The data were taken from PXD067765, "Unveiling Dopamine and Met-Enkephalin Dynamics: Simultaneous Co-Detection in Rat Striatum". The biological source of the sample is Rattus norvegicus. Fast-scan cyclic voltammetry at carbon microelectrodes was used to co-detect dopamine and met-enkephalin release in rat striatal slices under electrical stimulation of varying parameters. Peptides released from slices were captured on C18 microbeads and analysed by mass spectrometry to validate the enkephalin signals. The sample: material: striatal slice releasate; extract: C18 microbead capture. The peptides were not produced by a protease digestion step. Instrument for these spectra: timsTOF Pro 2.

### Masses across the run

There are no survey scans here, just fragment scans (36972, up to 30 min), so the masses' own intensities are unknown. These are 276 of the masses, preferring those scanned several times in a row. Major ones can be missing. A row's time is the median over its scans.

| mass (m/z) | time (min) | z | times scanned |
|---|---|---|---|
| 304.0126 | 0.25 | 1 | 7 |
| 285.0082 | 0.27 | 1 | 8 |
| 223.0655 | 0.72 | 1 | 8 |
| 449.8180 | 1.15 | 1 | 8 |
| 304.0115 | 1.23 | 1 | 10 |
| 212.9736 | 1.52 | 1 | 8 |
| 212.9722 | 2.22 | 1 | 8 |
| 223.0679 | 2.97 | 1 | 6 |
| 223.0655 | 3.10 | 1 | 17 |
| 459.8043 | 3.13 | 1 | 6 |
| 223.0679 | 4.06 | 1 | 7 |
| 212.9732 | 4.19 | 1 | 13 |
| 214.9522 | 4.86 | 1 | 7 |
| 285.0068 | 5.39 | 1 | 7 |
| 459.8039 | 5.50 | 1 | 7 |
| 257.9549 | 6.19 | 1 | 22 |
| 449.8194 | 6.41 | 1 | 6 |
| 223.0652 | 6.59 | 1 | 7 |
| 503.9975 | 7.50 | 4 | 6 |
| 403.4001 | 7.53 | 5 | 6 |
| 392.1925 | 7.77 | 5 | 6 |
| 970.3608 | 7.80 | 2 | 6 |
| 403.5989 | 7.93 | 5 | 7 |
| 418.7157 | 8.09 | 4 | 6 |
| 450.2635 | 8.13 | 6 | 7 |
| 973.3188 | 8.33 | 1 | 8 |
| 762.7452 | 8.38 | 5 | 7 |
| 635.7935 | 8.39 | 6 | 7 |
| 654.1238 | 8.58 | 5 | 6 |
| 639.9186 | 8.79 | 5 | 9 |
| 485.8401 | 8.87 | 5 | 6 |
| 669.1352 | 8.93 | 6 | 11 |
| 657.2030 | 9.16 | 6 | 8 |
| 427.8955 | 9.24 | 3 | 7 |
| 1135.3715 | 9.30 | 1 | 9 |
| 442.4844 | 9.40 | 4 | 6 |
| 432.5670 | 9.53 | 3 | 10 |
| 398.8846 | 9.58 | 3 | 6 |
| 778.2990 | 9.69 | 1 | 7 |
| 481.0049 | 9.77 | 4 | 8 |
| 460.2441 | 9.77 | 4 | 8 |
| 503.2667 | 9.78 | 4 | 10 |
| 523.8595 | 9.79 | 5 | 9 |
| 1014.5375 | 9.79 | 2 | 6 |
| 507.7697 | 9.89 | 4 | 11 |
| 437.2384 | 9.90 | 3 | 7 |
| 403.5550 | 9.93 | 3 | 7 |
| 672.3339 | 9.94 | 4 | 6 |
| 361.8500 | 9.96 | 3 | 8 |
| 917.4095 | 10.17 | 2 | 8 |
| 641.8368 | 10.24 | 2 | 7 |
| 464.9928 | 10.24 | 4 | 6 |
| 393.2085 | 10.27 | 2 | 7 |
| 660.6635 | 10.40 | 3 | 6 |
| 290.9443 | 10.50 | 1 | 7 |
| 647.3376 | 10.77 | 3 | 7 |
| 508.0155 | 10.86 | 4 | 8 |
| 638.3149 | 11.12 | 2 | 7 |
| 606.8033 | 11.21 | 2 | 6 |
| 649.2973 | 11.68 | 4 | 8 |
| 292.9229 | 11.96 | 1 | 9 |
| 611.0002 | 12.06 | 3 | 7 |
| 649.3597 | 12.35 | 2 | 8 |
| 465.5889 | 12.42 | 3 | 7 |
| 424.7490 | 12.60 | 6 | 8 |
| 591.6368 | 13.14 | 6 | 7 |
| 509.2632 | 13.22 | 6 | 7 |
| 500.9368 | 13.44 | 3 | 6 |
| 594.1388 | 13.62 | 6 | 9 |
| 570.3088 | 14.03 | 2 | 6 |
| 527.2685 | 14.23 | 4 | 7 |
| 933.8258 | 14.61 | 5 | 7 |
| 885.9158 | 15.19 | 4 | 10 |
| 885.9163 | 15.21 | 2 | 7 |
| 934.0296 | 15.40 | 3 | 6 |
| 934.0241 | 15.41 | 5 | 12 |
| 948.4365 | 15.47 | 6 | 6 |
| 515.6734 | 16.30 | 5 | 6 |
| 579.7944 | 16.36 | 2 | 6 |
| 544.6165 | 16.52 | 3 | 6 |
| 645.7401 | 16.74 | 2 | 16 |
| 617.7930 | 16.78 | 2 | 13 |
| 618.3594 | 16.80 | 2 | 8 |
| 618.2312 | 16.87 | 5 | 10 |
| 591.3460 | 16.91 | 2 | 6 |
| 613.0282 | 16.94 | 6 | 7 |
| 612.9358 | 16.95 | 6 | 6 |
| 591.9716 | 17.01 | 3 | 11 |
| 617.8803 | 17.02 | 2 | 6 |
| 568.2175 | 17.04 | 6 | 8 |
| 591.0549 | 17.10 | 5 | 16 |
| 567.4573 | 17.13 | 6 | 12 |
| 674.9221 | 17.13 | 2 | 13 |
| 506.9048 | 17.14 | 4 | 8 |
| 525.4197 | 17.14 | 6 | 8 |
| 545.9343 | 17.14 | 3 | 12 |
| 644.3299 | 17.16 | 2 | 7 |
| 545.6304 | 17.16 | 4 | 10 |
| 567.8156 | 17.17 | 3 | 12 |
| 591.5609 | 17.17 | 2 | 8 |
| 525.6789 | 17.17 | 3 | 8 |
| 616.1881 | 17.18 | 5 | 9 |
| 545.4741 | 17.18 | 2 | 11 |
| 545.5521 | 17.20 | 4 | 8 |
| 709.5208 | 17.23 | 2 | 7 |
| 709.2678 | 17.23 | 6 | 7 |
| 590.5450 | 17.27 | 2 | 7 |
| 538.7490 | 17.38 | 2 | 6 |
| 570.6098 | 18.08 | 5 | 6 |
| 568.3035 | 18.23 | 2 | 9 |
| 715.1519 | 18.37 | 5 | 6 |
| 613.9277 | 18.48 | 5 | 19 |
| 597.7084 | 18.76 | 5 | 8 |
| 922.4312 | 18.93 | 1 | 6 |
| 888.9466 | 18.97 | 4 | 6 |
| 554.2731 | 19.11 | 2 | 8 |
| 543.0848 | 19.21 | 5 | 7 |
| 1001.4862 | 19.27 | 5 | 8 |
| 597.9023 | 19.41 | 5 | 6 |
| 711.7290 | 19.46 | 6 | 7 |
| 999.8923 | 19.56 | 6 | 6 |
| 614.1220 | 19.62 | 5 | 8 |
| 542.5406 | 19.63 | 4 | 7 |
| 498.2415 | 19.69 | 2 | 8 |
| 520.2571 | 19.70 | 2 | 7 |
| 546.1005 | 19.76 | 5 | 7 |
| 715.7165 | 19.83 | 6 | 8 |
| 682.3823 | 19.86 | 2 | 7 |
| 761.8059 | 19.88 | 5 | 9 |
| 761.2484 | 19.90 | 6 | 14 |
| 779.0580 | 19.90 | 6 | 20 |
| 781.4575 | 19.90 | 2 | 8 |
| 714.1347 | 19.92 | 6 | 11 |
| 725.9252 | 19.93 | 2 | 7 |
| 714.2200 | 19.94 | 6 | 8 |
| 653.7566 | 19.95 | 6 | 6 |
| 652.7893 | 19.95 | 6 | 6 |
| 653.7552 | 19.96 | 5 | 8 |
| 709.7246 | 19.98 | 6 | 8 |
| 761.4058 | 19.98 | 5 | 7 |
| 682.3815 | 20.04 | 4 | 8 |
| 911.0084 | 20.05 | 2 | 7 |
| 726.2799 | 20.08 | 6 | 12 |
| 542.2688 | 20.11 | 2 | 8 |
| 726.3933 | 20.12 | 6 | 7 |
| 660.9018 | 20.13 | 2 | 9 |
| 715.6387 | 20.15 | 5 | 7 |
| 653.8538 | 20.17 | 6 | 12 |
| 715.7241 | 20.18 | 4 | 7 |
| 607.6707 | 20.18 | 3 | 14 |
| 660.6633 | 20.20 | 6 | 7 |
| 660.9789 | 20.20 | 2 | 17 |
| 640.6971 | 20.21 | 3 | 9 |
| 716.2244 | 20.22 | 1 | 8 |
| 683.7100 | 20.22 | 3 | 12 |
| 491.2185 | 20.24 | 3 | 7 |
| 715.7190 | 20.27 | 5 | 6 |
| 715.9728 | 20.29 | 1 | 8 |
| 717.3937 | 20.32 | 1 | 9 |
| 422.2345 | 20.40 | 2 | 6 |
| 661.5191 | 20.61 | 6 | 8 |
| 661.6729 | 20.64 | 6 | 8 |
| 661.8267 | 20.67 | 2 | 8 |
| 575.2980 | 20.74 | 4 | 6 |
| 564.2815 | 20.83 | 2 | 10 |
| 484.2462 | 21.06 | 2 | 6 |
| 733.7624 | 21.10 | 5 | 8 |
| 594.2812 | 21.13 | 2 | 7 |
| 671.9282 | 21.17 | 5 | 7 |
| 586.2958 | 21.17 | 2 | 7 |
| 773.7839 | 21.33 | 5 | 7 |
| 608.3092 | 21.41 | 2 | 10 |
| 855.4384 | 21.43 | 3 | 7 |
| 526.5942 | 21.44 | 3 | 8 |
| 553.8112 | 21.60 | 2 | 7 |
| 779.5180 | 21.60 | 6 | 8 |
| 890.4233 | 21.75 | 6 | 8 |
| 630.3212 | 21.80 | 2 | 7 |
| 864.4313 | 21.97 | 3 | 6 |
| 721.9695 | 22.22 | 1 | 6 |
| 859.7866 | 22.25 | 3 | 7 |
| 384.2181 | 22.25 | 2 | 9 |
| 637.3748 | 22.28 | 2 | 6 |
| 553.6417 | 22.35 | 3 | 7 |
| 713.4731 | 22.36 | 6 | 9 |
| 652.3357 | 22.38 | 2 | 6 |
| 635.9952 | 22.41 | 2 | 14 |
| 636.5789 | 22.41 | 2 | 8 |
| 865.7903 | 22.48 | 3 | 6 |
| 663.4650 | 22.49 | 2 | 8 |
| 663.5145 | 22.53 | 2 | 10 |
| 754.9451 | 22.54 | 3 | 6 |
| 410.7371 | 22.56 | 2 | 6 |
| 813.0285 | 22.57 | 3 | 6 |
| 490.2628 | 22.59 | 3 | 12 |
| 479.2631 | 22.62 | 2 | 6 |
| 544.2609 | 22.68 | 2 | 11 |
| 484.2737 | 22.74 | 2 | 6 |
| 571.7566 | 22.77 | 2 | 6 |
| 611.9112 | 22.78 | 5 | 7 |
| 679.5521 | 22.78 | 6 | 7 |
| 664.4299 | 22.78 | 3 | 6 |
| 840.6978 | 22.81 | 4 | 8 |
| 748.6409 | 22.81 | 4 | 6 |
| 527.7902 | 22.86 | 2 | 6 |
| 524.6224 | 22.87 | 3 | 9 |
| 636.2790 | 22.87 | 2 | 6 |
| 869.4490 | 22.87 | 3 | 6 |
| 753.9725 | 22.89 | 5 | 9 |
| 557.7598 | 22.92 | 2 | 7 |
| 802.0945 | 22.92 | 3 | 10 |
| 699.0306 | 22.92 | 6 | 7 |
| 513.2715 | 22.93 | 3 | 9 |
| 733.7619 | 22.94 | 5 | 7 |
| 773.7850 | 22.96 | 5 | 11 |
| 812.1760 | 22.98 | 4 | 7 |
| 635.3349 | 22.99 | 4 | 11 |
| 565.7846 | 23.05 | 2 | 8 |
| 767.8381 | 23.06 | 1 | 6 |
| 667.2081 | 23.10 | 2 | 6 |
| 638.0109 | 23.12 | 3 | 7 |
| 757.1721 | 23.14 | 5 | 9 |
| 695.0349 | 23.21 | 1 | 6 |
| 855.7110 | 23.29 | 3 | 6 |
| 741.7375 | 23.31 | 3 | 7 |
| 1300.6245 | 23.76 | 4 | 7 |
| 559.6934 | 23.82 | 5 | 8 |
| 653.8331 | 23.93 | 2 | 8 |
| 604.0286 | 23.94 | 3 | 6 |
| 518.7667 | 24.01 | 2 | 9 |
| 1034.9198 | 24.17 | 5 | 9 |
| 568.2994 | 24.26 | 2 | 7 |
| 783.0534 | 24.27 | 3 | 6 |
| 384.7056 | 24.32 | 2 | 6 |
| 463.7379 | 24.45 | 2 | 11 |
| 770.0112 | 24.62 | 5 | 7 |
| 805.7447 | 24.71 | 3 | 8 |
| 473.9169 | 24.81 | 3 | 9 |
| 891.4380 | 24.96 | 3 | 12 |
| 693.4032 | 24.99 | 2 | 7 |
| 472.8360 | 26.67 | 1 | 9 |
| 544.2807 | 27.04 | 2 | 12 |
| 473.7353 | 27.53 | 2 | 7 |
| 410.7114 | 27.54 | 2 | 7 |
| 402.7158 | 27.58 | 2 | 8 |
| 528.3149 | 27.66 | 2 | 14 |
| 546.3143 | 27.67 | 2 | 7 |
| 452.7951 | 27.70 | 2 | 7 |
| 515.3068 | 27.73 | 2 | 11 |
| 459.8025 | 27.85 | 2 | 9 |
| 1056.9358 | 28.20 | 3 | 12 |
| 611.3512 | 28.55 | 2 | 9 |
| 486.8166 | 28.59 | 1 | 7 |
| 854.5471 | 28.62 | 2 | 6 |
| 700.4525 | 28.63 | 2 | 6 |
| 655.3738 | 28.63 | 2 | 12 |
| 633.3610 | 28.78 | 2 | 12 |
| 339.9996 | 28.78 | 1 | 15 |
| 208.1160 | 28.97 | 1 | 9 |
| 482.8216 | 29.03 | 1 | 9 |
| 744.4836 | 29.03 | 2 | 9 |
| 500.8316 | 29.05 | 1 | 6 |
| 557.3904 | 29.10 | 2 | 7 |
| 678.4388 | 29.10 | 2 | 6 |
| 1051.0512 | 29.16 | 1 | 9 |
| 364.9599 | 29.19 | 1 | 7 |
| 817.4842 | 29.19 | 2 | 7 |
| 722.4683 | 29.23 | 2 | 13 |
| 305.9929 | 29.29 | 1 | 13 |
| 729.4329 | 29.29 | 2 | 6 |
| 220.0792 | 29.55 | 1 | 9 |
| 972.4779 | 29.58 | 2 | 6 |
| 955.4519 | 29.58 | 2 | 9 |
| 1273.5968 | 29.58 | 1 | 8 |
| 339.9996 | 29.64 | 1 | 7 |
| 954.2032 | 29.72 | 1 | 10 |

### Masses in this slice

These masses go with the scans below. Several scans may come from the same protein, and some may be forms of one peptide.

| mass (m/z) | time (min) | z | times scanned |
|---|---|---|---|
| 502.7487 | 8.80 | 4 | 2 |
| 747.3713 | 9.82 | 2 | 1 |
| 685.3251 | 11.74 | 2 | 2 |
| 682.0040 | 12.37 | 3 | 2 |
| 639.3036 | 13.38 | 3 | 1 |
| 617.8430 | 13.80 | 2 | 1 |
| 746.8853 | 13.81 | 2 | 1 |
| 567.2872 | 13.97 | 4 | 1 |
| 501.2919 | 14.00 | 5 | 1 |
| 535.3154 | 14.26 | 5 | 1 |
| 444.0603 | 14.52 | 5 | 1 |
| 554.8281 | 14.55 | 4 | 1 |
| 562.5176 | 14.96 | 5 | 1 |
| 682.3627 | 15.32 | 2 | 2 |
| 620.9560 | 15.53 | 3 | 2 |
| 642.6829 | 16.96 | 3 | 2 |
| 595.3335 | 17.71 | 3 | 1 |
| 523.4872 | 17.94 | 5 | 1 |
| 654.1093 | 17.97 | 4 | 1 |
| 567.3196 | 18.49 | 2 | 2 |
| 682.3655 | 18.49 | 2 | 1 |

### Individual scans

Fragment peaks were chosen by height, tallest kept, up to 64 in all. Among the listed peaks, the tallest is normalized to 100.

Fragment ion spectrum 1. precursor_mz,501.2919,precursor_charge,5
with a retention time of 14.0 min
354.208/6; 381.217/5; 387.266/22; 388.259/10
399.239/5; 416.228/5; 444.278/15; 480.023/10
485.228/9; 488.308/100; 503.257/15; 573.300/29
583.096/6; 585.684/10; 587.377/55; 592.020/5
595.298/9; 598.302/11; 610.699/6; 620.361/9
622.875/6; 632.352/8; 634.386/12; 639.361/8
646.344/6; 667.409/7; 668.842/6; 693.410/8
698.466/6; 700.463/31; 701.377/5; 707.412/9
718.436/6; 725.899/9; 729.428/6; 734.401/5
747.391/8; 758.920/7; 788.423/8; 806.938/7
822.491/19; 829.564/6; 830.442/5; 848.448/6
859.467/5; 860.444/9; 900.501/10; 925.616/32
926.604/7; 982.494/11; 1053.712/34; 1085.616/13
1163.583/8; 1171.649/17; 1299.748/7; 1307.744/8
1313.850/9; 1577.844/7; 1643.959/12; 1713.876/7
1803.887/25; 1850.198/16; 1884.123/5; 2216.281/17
Interpretation: SAKSEVKESKDFIKPKLVTVIR 99%
Source protein: Serine/threonine-protein kinase DCLK2 (Dclk2, Q5MPA9)
Peak annotations: 387.266 [y3], 485.228 [b5-H2O], 488.308 [y4], 503.257 [b5], 587.377 [y5], 595.298 [b11^2], 634.386 [y16^3], 639.361 [b17^3], 667.409 [y17^3], 668.842 [b12^2], 700.463 [y6], 822.491 [y14^2], 859.467 [b8], 925.616 [y8], 926.604 [y8 M+1], 1053.712 [y9], 1313.850 [y11], 1577.844 [b14], 1643.959 [y14], 1884.123 [y16-NH3], 2216.281 [y19]

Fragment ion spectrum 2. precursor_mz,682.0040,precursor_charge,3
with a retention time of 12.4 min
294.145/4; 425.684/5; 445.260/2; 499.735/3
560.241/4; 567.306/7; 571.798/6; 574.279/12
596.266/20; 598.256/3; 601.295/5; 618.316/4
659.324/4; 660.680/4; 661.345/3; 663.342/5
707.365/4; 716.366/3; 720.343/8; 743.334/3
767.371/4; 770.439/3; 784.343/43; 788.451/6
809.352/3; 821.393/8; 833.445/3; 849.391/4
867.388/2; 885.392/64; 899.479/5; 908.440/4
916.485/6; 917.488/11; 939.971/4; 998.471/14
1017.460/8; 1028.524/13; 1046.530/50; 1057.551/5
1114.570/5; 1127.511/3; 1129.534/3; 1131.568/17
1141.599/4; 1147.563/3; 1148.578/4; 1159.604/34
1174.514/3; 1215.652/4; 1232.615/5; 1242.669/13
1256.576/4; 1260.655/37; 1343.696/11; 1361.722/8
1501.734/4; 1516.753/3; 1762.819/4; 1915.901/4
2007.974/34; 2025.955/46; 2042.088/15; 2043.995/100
Interpretation: KTEKSTIEEITTSSSQKM(+15.99) 99%
Source protein: Alpha-internexin (Ina, P23565)
Peak annotations: 294.145 [y2], 499.735 [y9^2], 571.798 [b10-NH3^2], 596.266 [y5], 716.366 [b13-NH3^2], 720.343 [y7-CH4SO], 770.439 [b7-H2O], 784.343 [y7], 788.451 [b7], 821.393 [y8-CH4SO], 867.388 [y8-H2O], 885.392 [y8], 899.479 [b8-H2O], 917.488 [b8], 939.971 [b17^2], 998.471 [y9], 1028.524 [b9-H2O], 1046.530 [b9], 1127.511 [y10], 1141.599 [b10-H2O], 1159.604 [b10], 1256.576 [y11], 1260.655 [b11], 1343.696 [b12-H2O], 1361.722 [b12], 1915.901 [y17], 2043.995 [precursor]

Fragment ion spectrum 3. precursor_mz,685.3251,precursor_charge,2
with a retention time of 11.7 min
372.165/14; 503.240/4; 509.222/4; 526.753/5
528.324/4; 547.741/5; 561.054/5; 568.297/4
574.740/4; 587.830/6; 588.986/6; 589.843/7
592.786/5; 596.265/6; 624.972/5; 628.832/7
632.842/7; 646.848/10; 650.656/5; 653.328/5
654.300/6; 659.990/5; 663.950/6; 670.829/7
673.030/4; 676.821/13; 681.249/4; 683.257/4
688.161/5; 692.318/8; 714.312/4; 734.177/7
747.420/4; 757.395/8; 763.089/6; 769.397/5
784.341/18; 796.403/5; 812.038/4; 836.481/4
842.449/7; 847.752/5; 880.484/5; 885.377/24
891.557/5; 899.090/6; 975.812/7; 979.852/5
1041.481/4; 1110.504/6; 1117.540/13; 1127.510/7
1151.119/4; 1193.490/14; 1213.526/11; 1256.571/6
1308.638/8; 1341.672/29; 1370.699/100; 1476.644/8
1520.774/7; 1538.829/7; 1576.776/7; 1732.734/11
Relative to scan 2, the neutral mass is about 674.35 Da lighter. Recurring here: that scan's y5, y7, y8, y10 and y11.
Interpretation: IEEITTSSSQKM(+15.99) 99%
Source protein: Alpha-internexin (Ina, P23565)
Peak annotations: 372.165 [b3], 509.222 [y4], 568.297 [b5-H2O], 596.265 [y5], 653.328 [precursor-CH4SO^2], 676.821 [precursor-NH3^2], 784.341 [y7], 885.377 [y8], 1110.504 [y10-NH3], 1127.510 [y10], 1256.571 [y11]

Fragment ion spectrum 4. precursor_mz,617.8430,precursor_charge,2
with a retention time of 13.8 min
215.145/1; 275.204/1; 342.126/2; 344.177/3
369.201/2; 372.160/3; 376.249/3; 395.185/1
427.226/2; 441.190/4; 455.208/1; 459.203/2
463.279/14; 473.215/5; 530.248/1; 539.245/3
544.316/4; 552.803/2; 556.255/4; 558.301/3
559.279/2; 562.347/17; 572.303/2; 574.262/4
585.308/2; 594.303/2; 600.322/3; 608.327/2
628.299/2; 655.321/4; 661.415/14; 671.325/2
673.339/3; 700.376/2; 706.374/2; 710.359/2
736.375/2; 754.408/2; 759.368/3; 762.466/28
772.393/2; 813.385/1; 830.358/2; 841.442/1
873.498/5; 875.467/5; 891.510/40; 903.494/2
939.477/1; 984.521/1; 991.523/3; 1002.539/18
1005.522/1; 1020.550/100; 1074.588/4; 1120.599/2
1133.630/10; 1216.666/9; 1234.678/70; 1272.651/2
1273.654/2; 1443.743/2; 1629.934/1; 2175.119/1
Interpretation: TLEETVVSTKK 99%
Source protein: Alpha-internexin (Ina, P23565)
Peak annotations: 275.204 [y2], 344.177 [b3], 376.249 [y3], 455.208 [b4-H2O], 459.203 [int EETV], 463.279 [y4], 473.215 [b4], 556.255 [b5-H2O], 558.301 [y10-H2O^2], 562.347 [y5], 574.262 [b5], 655.321 [b6-H2O], 661.415 [y6], 673.339 [b6], 754.408 [b7-H2O], 762.466 [y7], 772.393 [b7], 841.442 [b8-H2O], 873.498 [y8-H2O], 891.510 [y8], 1002.539 [y9-H2O], 1020.550 [y9], 1133.630 [y10], 1234.678 [precursor]

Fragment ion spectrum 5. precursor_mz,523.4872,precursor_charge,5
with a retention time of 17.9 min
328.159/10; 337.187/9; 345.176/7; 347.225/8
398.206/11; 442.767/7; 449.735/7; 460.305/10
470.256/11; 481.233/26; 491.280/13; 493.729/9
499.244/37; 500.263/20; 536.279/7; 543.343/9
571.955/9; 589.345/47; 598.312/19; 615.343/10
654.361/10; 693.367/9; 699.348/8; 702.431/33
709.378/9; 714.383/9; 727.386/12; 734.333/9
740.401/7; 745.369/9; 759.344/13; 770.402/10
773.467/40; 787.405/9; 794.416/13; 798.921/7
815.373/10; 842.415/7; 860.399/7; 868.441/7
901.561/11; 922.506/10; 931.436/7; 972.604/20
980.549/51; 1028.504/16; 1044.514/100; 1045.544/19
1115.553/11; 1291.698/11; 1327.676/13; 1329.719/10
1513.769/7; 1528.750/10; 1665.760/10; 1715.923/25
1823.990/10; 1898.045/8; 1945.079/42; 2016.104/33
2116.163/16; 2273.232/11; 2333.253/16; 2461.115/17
Interpretation: KDPGTVATKKEEEDLAKAIELSLK 99%
Source protein: RCG55706 (Stam, A0A0G2K9W6)
Peak annotations: 347.225 [y3], 442.767 [y8-NH3^2], 460.305 [y4], 481.233 [b5-H2O], 499.244 [b5], 543.343 [y10^2], 589.345 [y5], 598.312 [b6], 615.343 [y16^3], 702.431 [y6], 770.402 [b8], 773.467 [y7], 794.416 [y14^2], 901.561 [y8], 922.506 [y16^2], 972.604 [y9], 1528.750 [b14], 1715.923 [y15], 1945.079 [y17], 2016.104 [y18], 2273.232 [y21]

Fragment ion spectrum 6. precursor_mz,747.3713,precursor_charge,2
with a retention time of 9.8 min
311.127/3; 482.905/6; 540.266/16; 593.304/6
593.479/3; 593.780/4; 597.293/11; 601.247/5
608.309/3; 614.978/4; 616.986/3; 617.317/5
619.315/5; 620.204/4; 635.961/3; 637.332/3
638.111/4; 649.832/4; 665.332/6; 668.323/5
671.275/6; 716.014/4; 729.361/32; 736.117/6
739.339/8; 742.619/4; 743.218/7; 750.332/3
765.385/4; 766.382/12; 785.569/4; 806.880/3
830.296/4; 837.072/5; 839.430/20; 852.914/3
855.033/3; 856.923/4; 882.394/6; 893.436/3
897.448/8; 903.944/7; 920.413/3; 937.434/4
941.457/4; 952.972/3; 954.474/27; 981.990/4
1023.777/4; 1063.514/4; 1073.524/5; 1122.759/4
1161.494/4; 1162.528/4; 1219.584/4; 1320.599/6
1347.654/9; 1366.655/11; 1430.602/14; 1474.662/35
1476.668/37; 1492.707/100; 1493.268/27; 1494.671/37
Interpretation: RQTSQQPAGPPAQQ 95%
Source protein: Synapsin-1 (Syn1, P09951)
Peak annotations: 540.266 [y5], 597.293 [y6], 665.332 [b13-H2O^2], 668.323 [y7], 729.361 [b6], 765.385 [y8], 893.436 [y9], 897.448 [b8], 937.434 [b9-NH3], 954.474 [b9], 1219.584 [b12], 1320.599 [y13-NH3], 1347.654 [b13]

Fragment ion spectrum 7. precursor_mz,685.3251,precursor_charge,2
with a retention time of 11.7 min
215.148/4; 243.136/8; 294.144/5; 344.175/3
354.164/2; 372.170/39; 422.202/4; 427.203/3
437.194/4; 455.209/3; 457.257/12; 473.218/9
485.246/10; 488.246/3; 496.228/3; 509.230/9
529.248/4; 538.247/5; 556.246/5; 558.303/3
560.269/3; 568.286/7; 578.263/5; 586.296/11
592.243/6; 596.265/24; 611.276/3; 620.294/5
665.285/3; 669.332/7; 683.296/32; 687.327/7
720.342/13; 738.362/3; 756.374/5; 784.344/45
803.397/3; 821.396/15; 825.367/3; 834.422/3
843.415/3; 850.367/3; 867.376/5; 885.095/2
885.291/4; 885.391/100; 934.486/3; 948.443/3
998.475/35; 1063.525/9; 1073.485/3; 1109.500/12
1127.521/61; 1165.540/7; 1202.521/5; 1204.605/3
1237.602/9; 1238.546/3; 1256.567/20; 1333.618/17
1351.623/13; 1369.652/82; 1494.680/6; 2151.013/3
The same precursor as scan 3 and at about the same time. Shared peaks include that scan's b3, y4, y5, y7, y8, y10 and y11.
Interpretation: IEEITTSSSQKM(+15.99) 99%
Source protein: Alpha-internexin (Ina, P23565)
Peak annotations: 243.136 [b2], 294.144 [y2], 344.175 [a3], 354.164 [b3-H2O], 372.170 [b3], 422.202 [y3], 457.257 [a4], 473.218 [int EEIT], 485.246 [b4], 509.230 [y4], 558.303 [a5], 568.286 [b5-H2O], 578.263 [y5-H2O], 586.296 [b5], 596.265 [y5], 665.285 [y6-H2O], 669.332 [b6-H2O], 683.296 [y6], 687.327 [b6], 720.342 [y7-CH4SO], 756.374 [b7-H2O], 784.344 [y7], 821.396 [y8-CH4SO], 843.415 [b8-H2O], 867.376 [y8-H2O], 885.391 [y8], 934.486 [y9-CH4SO], 948.443 [b9], 998.475 [y9], 1063.525 [y10-CH4SO], 1109.500 [y10-H2O], 1127.521 [y10], 1204.605 [b11], 1238.546 [y11-H2O], 1256.567 [y11], 1369.652 [precursor]

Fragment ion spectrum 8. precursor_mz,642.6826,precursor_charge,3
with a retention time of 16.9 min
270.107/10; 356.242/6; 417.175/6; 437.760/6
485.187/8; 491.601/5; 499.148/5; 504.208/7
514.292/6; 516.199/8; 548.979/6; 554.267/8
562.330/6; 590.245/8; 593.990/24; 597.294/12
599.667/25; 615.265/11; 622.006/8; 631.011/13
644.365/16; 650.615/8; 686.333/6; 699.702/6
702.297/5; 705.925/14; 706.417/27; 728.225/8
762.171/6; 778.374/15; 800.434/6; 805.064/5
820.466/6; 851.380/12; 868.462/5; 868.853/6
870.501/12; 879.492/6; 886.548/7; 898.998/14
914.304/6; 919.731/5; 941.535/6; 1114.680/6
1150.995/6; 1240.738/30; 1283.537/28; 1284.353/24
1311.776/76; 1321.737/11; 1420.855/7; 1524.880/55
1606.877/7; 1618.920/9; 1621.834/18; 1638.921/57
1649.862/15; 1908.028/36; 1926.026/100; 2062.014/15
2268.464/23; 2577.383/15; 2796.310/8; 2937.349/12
Interpretation: (+42.01)-SGTNNVAQARKLVEQLR 99%
Source protein: Guanine nucleotide-binding protein G(I)/G(S)/G(O) subunit gamma-7 (Gng7, P43425)
Peak annotations: 270.107 [b3-H2O], 356.242 [int ARK], 516.199 [b5], 599.667 [y16^3], 615.265 [b6], 644.365 [y5], 705.925 [y12^2], 870.501 [y15^2], 898.998 [y16^2], 1240.738 [y10], 1311.776 [y11], 1524.880 [y13], 1621.834 [b15-NH3], 1638.921 [y14], 1926.026 [precursor]

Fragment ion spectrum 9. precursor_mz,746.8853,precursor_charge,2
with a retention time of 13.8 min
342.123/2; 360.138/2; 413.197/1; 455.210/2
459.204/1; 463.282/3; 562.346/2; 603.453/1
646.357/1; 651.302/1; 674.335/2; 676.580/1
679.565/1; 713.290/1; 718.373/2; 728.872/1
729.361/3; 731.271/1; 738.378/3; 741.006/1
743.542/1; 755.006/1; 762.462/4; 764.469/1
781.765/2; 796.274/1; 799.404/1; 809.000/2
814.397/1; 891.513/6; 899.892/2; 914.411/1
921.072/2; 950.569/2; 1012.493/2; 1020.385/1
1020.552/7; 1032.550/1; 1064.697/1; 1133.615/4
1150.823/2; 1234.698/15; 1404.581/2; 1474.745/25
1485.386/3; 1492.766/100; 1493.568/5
Relative to scan 4, this peptide measures about 258.08 Da heavier. Recurring here: scan 4's y4, y5, y7, y8, y9 and y10.
Interpretation: EETLEETVVSTKK 99%
Source protein: Alpha-internexin (Ina, P23565)
Peak annotations: 342.123 [b3-H2O], 360.138 [b3], 455.210 [b4-H2O], 459.204 [int EETV], 463.282 [y4], 562.346 [y5], 713.290 [b6-H2O], 738.378 [precursor-NH3^2], 762.462 [y7], 891.513 [y8], 1012.493 [b9-H2O], 1020.552 [y9], 1133.615 [y10], 1234.698 [y11], 1492.766 [precursor]

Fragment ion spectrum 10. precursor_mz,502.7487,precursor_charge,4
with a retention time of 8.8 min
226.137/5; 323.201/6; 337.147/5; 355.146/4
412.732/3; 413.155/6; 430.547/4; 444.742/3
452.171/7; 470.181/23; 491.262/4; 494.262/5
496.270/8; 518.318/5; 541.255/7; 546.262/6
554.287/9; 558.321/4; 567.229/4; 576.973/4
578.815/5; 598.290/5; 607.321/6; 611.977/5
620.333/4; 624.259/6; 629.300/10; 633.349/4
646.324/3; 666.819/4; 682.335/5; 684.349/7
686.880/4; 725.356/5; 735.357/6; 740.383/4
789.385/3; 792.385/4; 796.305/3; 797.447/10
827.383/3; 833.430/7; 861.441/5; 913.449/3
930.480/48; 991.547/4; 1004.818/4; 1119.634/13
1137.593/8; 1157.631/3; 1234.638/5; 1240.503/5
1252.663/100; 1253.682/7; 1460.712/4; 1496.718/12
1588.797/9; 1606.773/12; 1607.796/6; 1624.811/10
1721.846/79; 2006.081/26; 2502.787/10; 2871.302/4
Interpretation: ASQPQEDPPKPAEDKKKD 99%
Source protein: CLPTM1 regulator of GABA type A receptor forward trafficking (Clptm1, A0ABK0M049)
Peak annotations: 323.201 [int PPK], 413.155 [int PAED], 470.181 [int PQED], 518.318 [y4], 541.255 [int PAEDK], 567.229 [int PQEDP], 620.333 [int PPKPAE], 624.259 [b6-NH3], 633.349 [y5], 646.324 [y17^3], 684.349 [y12^2], 740.383 [y13-NH3^2], 833.430 [y7], 861.441 [y15^2], 913.449 [y8-NH3], 930.480 [y8], 1137.593 [y10-H2O], 1234.638 [y11-H2O], 1252.663 [y11], 1253.682 [y11 M+1], 1496.718 [y13], 1606.773 [y14-H2O], 1607.796 [y14-NH3], 1624.811 [y14], 1721.846 [y15]

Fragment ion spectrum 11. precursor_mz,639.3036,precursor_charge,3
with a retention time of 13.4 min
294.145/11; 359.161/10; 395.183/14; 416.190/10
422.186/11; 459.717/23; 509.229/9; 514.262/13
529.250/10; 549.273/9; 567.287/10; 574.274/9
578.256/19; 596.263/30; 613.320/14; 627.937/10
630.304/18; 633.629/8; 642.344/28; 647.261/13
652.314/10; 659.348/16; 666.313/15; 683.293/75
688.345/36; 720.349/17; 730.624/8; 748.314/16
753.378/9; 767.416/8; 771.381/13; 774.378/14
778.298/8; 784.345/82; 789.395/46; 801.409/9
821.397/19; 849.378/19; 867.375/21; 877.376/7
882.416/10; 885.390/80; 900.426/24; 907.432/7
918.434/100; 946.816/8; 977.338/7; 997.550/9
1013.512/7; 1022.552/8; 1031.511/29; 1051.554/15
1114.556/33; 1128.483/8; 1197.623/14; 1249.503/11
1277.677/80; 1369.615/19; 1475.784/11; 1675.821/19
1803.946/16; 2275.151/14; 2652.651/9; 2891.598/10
Relative to scan 2, this peptide measures about 128.10 Da lighter. The peaks in common include scan 2's y2, y5, y7 and y8. Shifted by that mass: that scan's b8 to 789.395 (b7 here), b9 to 918.434 (b8 here), b10 to 1031.511 (b9 here).
Interpretation: TEKSTIEEITTSSSQKM(+15.99) 99%
Source protein: Alpha-internexin (Ina, P23565)
Peak annotations: 294.145 [y2], 459.717 [b8^2], 509.229 [y4], 529.250 [b5-H2O], 578.256 [y5-H2O], 596.263 [y5], 633.629 [precursor-NH3^3], 642.344 [b6-H2O], 652.314 [b12-NH3^2], 683.293 [y6], 720.349 [y7-CH4SO], 771.381 [b7-H2O], 784.345 [y7], 789.395 [b7], 821.397 [y8-CH4SO], 867.375 [y8-H2O], 885.390 [y8], 900.426 [b8-H2O], 918.434 [b8], 1013.512 [b9-H2O], 1031.511 [b9], 1114.556 [b10-H2O], 1369.615 [y12]

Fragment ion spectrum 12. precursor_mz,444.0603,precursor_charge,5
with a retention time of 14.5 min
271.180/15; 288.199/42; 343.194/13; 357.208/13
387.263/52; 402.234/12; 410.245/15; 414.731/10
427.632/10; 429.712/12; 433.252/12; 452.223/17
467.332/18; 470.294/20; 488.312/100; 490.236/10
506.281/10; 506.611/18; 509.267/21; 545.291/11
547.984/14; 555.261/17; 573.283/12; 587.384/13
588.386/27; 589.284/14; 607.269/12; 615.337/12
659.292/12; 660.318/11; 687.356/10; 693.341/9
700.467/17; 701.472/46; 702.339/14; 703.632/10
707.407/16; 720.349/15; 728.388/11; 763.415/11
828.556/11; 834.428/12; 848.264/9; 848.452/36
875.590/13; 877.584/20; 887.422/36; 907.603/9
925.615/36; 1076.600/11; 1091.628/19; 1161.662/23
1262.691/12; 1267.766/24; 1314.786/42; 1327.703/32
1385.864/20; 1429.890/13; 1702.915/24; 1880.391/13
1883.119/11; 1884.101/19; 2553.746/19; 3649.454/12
Against scan 1, the neutral mass is about 286.16 Da lighter. Recurring here: that scan's y3, y4, y5, y6 and y8. Shifted by that mass, divided by the ion's charge: that scan's b11^2 to 452.223 (b8^2 here).
Interpretation: SEVKESKDFIKPKLVTVIR 99%
Source protein: Serine/threonine-protein kinase DCLK2 (Dclk2, Q5MPA9)
Peak annotations: 271.180 [y2-NH3], 288.199 [y2], 357.208 [int EVK], 387.263 [y3], 452.223 [b8^2], 467.332 [int IKPK], 488.312 [y4], 506.281 [b13^3], 506.611 [b13^3 M+1], 545.291 [a5], 573.283 [b5], 587.384 [y5], 660.318 [b6], 700.467 [y6], 828.556 [y7], 907.603 [y8-H2O], 925.615 [y8], 1883.119 [y16-H2O], 1884.101 [y16-NH3]

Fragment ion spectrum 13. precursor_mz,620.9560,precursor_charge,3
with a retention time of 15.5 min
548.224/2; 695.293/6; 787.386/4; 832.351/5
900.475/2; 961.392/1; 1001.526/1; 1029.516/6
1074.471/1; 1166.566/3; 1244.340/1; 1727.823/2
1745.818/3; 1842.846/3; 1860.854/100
Interpretation: (+42.01)-ASTRSIELEHFEERD 90%
Source protein: Serine/threonine-protein kinase DCLK2 (Dclk2, Q5MPA9)
Peak annotations: 548.224 [y4], 695.293 [y5], 787.386 [b7], 832.351 [y6], 900.475 [b8], 961.392 [y7], 1001.526 [a9], 1029.516 [b9], 1074.471 [y8], 1166.566 [b10], 1727.823 [b14], 1860.854 [precursor]

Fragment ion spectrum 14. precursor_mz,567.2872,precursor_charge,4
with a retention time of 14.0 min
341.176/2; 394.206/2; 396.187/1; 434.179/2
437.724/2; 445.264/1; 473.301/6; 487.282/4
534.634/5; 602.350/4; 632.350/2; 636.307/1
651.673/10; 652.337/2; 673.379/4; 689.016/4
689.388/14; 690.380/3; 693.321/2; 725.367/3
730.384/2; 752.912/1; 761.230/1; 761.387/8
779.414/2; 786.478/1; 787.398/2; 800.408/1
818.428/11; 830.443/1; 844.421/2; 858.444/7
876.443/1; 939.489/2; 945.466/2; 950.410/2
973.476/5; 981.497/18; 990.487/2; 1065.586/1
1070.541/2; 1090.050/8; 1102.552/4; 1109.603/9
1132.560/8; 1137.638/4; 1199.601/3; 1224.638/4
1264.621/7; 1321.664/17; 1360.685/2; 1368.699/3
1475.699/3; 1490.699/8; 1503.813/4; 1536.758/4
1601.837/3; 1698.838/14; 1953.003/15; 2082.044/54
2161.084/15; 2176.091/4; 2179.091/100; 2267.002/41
Interpretation: SPEFRISGAPDKYESEKRLG 99%
Source protein: Myelin-associated glycoprotein (Mag, P07722)
Peak annotations: 341.176 [int PDK], 437.724 [b8^2], 602.350 [y5], 651.673 [y17^3], 652.337 [y11-H2O^2], 689.388 [y6], 690.380 [y6 M+1], 725.367 [y13^2], 730.384 [b6], 818.428 [y7], 945.466 [b9], 981.497 [y8], 1090.050 [y19^2], 1109.603 [y9], 1224.638 [y10], 1321.664 [y11], 1536.758 [y14], 1953.003 [y17], 2082.044 [y18], 2161.084 [y19-H2O], 2179.091 [y19]

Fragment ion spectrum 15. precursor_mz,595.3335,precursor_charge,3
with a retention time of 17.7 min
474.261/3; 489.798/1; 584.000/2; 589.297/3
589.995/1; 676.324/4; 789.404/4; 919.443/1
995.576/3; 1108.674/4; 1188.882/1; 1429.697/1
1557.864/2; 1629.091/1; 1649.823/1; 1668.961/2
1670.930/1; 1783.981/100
Interpretation: (+42.01)-ALKRINKELSDLARD 90%
Source protein: Ubiquitin-conjugating enzyme E2 D3 (Ube2d3, P61078)
Peak annotations: 474.261 [y4], 489.798 [b8-NH3^2], 589.297 [y5], 676.324 [y6], 789.404 [y7], 995.576 [b8], 1108.674 [b9], 1557.864 [y13], 1670.930 [y14], 1783.981 [precursor]

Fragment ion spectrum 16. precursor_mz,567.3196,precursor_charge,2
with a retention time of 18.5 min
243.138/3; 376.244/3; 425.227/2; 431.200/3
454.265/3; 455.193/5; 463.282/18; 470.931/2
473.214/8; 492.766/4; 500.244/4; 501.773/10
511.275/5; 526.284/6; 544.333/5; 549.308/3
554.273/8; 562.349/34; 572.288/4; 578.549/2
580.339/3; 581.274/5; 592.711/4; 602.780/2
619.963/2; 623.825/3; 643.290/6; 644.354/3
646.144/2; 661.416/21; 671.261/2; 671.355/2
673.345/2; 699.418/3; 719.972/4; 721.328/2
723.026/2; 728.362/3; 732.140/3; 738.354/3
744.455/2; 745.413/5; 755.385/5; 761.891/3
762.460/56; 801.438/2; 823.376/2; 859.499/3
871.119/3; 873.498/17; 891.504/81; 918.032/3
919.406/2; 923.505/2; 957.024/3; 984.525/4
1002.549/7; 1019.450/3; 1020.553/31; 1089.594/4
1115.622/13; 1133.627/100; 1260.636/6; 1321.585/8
Against scan 4, the neutral mass is about 101.05 Da lighter. The peaks in common include that scan's y3, y4, y5, y6, y7, y8 and y9. Moved by the same mass: scan 4's b3 to 243.138 (b2 here), b5 to 473.214 (b4 here), b6 to 572.288 (b5 here), b7 to 671.355 (b6 here).
Interpretation: LEETVVSTKK 99%
Source protein: Alpha-internexin (Ina, P23565)
Peak annotations: 243.138 [b2], 376.244 [y3], 463.282 [y4], 473.214 [b4], 501.773 [y9-H2O^2], 544.333 [y5-H2O], 554.273 [b5-H2O], 562.349 [y5], 572.288 [b5], 661.416 [y6], 671.355 [b6], 744.455 [y7-H2O], 762.460 [y7], 873.498 [y8-H2O], 891.504 [y8], 1002.549 [y9-H2O], 1020.553 [y9], 1133.627 [precursor]

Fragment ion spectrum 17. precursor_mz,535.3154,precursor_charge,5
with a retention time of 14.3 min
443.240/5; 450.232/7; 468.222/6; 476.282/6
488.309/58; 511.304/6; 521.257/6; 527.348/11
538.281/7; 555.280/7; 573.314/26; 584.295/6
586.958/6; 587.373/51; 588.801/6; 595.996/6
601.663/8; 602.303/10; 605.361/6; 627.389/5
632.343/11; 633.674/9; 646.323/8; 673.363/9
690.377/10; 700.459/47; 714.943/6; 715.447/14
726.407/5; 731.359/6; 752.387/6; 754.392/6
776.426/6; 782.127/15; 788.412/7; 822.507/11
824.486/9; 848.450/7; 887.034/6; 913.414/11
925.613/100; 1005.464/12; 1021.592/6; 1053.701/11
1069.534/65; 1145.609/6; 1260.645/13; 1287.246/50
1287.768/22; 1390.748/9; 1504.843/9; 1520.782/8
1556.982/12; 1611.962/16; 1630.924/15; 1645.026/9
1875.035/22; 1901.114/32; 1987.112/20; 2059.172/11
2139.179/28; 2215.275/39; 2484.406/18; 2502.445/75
Compared with scan 1, the neutral mass is about 170.12 Da heavier. Shared peaks include scan 1's y4, y5, y6, y8, y9 and y14^2. Shifted by that mass: that scan's b5 to 673.363 (b7 here).
Interpretation: VASAKSEVKESKDFIKPKLVTVIR 99%
Source protein: Serine/threonine-protein kinase DCLK2 (Dclk2, Q5MPA9)
Peak annotations: 488.309 [y4], 527.348 [y9^2], 587.373 [y5], 673.363 [b7], 700.459 [y6], 714.943 [y12^2], 754.392 [b8-H2O], 782.127 [y20^3], 822.507 [y14^2], 887.034 [y15^2], 925.613 [y8], 1053.701 [y9], 1287.246 [y23^2], 1287.768 [y23^2 M+1], 1556.982 [y13], 1901.114 [y16], 2484.406 [y22-H2O], 2502.445 [y22]

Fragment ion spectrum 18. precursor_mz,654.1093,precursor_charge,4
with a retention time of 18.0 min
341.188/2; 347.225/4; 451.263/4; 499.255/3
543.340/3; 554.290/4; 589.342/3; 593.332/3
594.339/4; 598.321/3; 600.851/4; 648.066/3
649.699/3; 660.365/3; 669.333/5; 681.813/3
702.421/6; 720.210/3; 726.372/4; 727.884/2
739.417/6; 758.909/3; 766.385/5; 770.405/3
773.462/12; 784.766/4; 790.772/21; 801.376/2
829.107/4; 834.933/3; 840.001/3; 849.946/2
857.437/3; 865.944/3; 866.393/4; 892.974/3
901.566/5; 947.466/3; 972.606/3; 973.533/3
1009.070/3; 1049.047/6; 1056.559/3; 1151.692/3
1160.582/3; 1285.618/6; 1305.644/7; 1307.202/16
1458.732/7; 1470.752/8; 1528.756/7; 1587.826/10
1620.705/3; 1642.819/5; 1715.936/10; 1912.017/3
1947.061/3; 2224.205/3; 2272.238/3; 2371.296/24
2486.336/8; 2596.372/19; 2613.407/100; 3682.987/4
Same neutral mass as scan 5, in a different charge state and at about the same time. The peaks in common include that scan's y3, y5, y6, y7, y8, y9, y10^2 and y15.
Interpretation: KDPGTVATKKEEEDLAKAIELSLK 99%
Source protein: RCG55706 (Stam, A0A0G2K9W6)
Peak annotations: 341.188 [b3], 347.225 [y3], 499.255 [b5], 543.340 [y10^2], 589.342 [y5], 593.332 [y22^4], 598.321 [b6], 600.851 [y11^2], 669.333 [b7], 702.421 [y6], 739.417 [y20^3], 770.405 [b8], 773.462 [y7], 790.772 [y22^3], 829.107 [y23^3], 849.946 [y15-NH3^2], 901.566 [y8], 947.466 [b18-H2O^2], 972.606 [y9], 1049.047 [y19-H2O^2], 1307.202 [precursor^2], 1528.756 [b14], 1587.826 [y14], 1715.936 [y15], 1912.017 [b18], 2613.407 [precursor]

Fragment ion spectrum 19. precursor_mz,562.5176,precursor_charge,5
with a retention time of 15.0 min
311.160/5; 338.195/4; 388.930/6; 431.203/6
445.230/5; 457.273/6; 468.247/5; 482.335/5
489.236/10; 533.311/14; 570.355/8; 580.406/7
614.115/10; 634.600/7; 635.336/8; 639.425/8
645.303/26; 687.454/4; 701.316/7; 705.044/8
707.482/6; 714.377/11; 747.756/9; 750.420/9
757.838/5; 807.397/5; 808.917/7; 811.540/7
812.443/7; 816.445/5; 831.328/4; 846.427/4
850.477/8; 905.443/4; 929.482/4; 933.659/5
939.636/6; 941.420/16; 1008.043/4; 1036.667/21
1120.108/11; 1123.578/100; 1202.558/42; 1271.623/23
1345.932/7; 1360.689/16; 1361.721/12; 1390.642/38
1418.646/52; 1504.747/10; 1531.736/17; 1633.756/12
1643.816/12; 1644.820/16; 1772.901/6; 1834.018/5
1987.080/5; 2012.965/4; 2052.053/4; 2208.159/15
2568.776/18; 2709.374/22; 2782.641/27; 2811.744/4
Interpretation: ARPEYREWNSELIKPKKLLNPVK 90%
Source protein: Actin-associated protein FAM107A (RGD1306327, A6K0B1)
Peak annotations: 388.930 [y10^3], 457.273 [y4], 482.335 [int KPKK], 570.355 [y5], 639.425 [y11^2], 645.303 [b10^2], 687.454 [y12-NH3^2], 701.316 [b11-NH3^2], 757.838 [b12-NH3^2], 811.540 [y7], 939.636 [y8], 1036.667 [y9], 1120.108 [b18^2], 1202.558 [b9], 1271.623 [b10-H2O], 1390.642 [a11], 1418.646 [b11], 1531.736 [b12], 1644.820 [b13], 1772.901 [b14]

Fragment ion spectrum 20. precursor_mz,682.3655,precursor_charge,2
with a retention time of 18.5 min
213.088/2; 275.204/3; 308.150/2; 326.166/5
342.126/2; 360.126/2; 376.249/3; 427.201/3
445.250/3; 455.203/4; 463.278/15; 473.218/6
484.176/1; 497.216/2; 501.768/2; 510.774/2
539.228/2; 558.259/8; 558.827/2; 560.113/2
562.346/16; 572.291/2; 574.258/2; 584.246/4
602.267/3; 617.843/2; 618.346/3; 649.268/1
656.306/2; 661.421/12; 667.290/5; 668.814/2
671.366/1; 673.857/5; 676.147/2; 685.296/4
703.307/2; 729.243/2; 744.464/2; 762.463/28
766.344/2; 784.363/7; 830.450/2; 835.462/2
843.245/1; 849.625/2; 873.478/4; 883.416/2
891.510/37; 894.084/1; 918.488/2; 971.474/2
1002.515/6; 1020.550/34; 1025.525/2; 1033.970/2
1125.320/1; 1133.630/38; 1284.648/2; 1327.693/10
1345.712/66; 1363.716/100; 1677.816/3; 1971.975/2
Against scan 9, this peptide measures about 129.04 Da lighter. Shared peaks include that scan's y4, y5, y7, y8, y9 and y10.
Interpretation: ETLEETVVSTKK 99%
Source protein: Alpha-internexin (Ina, P23565)
Peak annotations: 213.088 [b2-H2O], 275.204 [y2], 326.166 [b3-H2O], 376.249 [y3], 455.203 [b4-H2O], 463.278 [y4], 473.218 [b4], 501.768 [y9-H2O^2], 510.774 [y9^2], 562.346 [y5], 574.258 [a5], 584.246 [b5-H2O], 602.267 [b5], 617.843 [y11^2], 661.421 [y6], 673.857 [precursor-NH3^2], 685.296 [b6-H2O], 703.307 [b6], 744.464 [y7-H2O], 762.463 [y7], 784.363 [b7-H2O], 873.478 [y8-H2O], 883.416 [b8-H2O], 891.510 [y8], 1002.515 [y9-H2O], 1020.550 [y9], 1133.630 [y10], 1363.716 [precursor]

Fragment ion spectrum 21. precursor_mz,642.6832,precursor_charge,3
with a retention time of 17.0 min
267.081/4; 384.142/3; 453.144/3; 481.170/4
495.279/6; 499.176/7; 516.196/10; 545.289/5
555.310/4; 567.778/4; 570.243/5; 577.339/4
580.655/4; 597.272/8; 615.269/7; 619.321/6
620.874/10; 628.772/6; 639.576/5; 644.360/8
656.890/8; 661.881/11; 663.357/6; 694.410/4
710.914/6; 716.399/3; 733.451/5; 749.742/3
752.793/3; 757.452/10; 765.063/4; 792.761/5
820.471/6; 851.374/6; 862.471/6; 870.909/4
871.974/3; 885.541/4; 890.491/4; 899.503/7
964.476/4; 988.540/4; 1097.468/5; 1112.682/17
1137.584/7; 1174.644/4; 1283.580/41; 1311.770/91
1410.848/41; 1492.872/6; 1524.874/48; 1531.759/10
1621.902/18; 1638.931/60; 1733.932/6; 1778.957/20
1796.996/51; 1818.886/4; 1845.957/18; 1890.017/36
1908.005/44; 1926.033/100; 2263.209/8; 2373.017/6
Same precursor as scan 8 and at about the same time. The peaks in common include scan 8's b5, b6, y5, y11, y13 and y14.
Interpretation: (+42.01)-SGTNNVAQARKLVEQLR 99%
Source protein: Guanine nucleotide-binding protein G(I)/G(S)/G(O) subunit gamma-7 (Gng7, P43425)
Peak annotations: 384.142 [b4-H2O], 499.176 [b5-NH3], 516.196 [b5], 545.289 [y4], 580.655 [y15^3], 615.269 [b6], 620.874 [y10^2], 644.360 [y5], 757.452 [y6], 885.541 [y7], 890.491 [y16-NH3^2], 1112.682 [y9], 1311.770 [y11], 1410.848 [y12], 1524.874 [y13], 1621.902 [y14-NH3], 1638.931 [y14], 1733.932 [b16-H2O], 1778.957 [y16-H2O], 1796.996 [y16], 1926.033 [precursor]

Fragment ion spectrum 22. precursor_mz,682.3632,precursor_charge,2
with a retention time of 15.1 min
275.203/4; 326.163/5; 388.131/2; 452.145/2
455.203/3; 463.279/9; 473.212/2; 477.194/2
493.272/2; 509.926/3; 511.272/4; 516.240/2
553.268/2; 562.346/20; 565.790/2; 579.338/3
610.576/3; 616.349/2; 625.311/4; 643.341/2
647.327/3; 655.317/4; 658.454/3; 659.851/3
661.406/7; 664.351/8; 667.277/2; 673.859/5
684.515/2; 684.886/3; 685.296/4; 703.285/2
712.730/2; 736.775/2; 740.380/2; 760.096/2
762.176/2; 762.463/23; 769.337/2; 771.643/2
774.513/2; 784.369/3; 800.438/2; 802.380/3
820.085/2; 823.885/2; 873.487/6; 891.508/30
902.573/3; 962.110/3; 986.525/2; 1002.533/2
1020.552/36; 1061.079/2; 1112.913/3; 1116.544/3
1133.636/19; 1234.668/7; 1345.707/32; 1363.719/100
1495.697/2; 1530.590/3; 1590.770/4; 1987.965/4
Same precursor as scan 20, but 3 min earlier. Recurring here: that scan's y2, y4, y5, y6, y7, y8, y9 and y10.
Interpretation: ETLEETVVSTKK 99%
Source protein: Alpha-internexin (Ina, P23565)
Peak annotations: 275.203 [y2], 326.163 [b3-H2O], 455.203 [b4-H2O], 463.279 [y4], 473.212 [b4], 562.346 [y5], 661.406 [y6], 673.859 [precursor-NH3^2], 685.296 [b6-H2O], 703.285 [b6], 762.463 [y7], 784.369 [b7-H2O], 802.380 [b7], 873.487 [y8-H2O], 891.508 [y8], 1002.533 [y9-H2O], 1020.552 [y9], 1133.636 [y10], 1234.668 [y11], 1363.719 [precursor]

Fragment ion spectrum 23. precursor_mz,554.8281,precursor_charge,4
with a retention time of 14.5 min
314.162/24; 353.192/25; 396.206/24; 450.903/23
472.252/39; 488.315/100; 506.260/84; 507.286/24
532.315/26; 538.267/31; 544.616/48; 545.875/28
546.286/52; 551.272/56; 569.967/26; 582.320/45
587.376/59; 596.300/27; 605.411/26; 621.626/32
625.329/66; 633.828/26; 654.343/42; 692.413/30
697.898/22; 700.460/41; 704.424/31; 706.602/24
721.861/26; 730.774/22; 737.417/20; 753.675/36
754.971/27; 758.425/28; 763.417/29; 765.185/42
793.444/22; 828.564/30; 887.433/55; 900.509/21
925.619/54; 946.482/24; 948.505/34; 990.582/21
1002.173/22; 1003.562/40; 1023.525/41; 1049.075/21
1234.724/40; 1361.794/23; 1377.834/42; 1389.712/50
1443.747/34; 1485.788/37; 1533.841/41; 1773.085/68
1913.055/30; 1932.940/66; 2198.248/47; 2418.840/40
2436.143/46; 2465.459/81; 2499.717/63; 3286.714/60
The same neutral mass as scan 12, in a different charge state and at about the same time. Shared peaks include that scan's y4, y5, y6, y7 and y8.
Interpretation: SEVKESKDFIKPKLVTVIR 90%
Source protein: Serine/threonine-protein kinase DCLK2 (Dclk2, Q5MPA9)
Peak annotations: 488.315 [y4], 582.320 [b10^2], 587.376 [y5], 700.460 [y6], 828.564 [y7], 925.619 [y8], 1773.085 [y15]

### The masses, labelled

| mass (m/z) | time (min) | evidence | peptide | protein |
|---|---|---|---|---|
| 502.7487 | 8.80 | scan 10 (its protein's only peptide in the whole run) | ASQPQEDPPKPAEDKKKD | Clptm1 (rests on one peptide) |
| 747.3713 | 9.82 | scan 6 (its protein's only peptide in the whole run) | RQTSQQPAGPPAQQ | Syn1 (rests on one peptide) |
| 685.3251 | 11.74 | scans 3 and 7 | IEEITTSSSQKM(+15.99) | Ina |
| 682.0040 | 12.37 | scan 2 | KTEKSTIEEITTSSSQKM(+15.99) | Ina |
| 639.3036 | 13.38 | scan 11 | TEKSTIEEITTSSSQKM(+15.99) | Ina |
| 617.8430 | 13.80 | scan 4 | TLEETVVSTKK | Ina |
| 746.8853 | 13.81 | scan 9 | EETLEETVVSTKK | Ina |
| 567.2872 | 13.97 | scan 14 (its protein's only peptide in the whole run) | SPEFRISGAPDKYESEKRLG | Mag (rests on one peptide) |
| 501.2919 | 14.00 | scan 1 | SAKSEVKESKDFIKPKLVTVIR | Dclk2 |
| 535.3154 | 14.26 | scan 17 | VASAKSEVKESKDFIKPKLVTVIR | Dclk2 |
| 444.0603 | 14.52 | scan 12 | SEVKESKDFIKPKLVTVIR | Dclk2 |
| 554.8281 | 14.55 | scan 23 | SEVKESKDFIKPKLVTVIR | Dclk2 |
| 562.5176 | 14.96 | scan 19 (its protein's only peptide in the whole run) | ARPEYREWNSELIKPKKLLNPVK | Actin-associated protein FAM107A (A6K0B1) (rests on one peptide) |
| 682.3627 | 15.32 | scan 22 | ETLEETVVSTKK | Ina |
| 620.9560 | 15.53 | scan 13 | (+42.01)-ASTRSIELEHFEERD | Dclk2 |
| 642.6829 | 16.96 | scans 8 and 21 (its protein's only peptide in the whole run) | (+42.01)-SGTNNVAQARKLVEQLR | Gng7 (rests on one peptide) |
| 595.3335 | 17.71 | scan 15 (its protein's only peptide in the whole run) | (+42.01)-ALKRINKELSDLARD | Ube2d3 (rests on one peptide) |
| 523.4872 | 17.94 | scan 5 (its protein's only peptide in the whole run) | KDPGTVATKKEEEDLAKAIELSLK | Stam (rests on one peptide) |
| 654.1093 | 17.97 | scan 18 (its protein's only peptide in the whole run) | KDPGTVATKKEEEDLAKAIELSLK | Stam (rests on one peptide) |
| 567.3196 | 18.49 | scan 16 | LEETVVSTKK | Ina |
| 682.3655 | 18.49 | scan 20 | ETLEETVVSTKK | Ina |

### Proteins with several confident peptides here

- Scans 1, 12, 13, 17 and 23: 4 peptides of Serine/threonine-protein kinase DCLK2 (Dclk2, Q5MPA9). These scans cover residues 2-16 and 179-202 of its 767 residues.
- Scans 2, 3, 4, 7, 9, 11, 16, 20 and 22: 7 peptides of Alpha-internexin (Ina, P23565). These scans cover residues 476-505 of its 505 residues.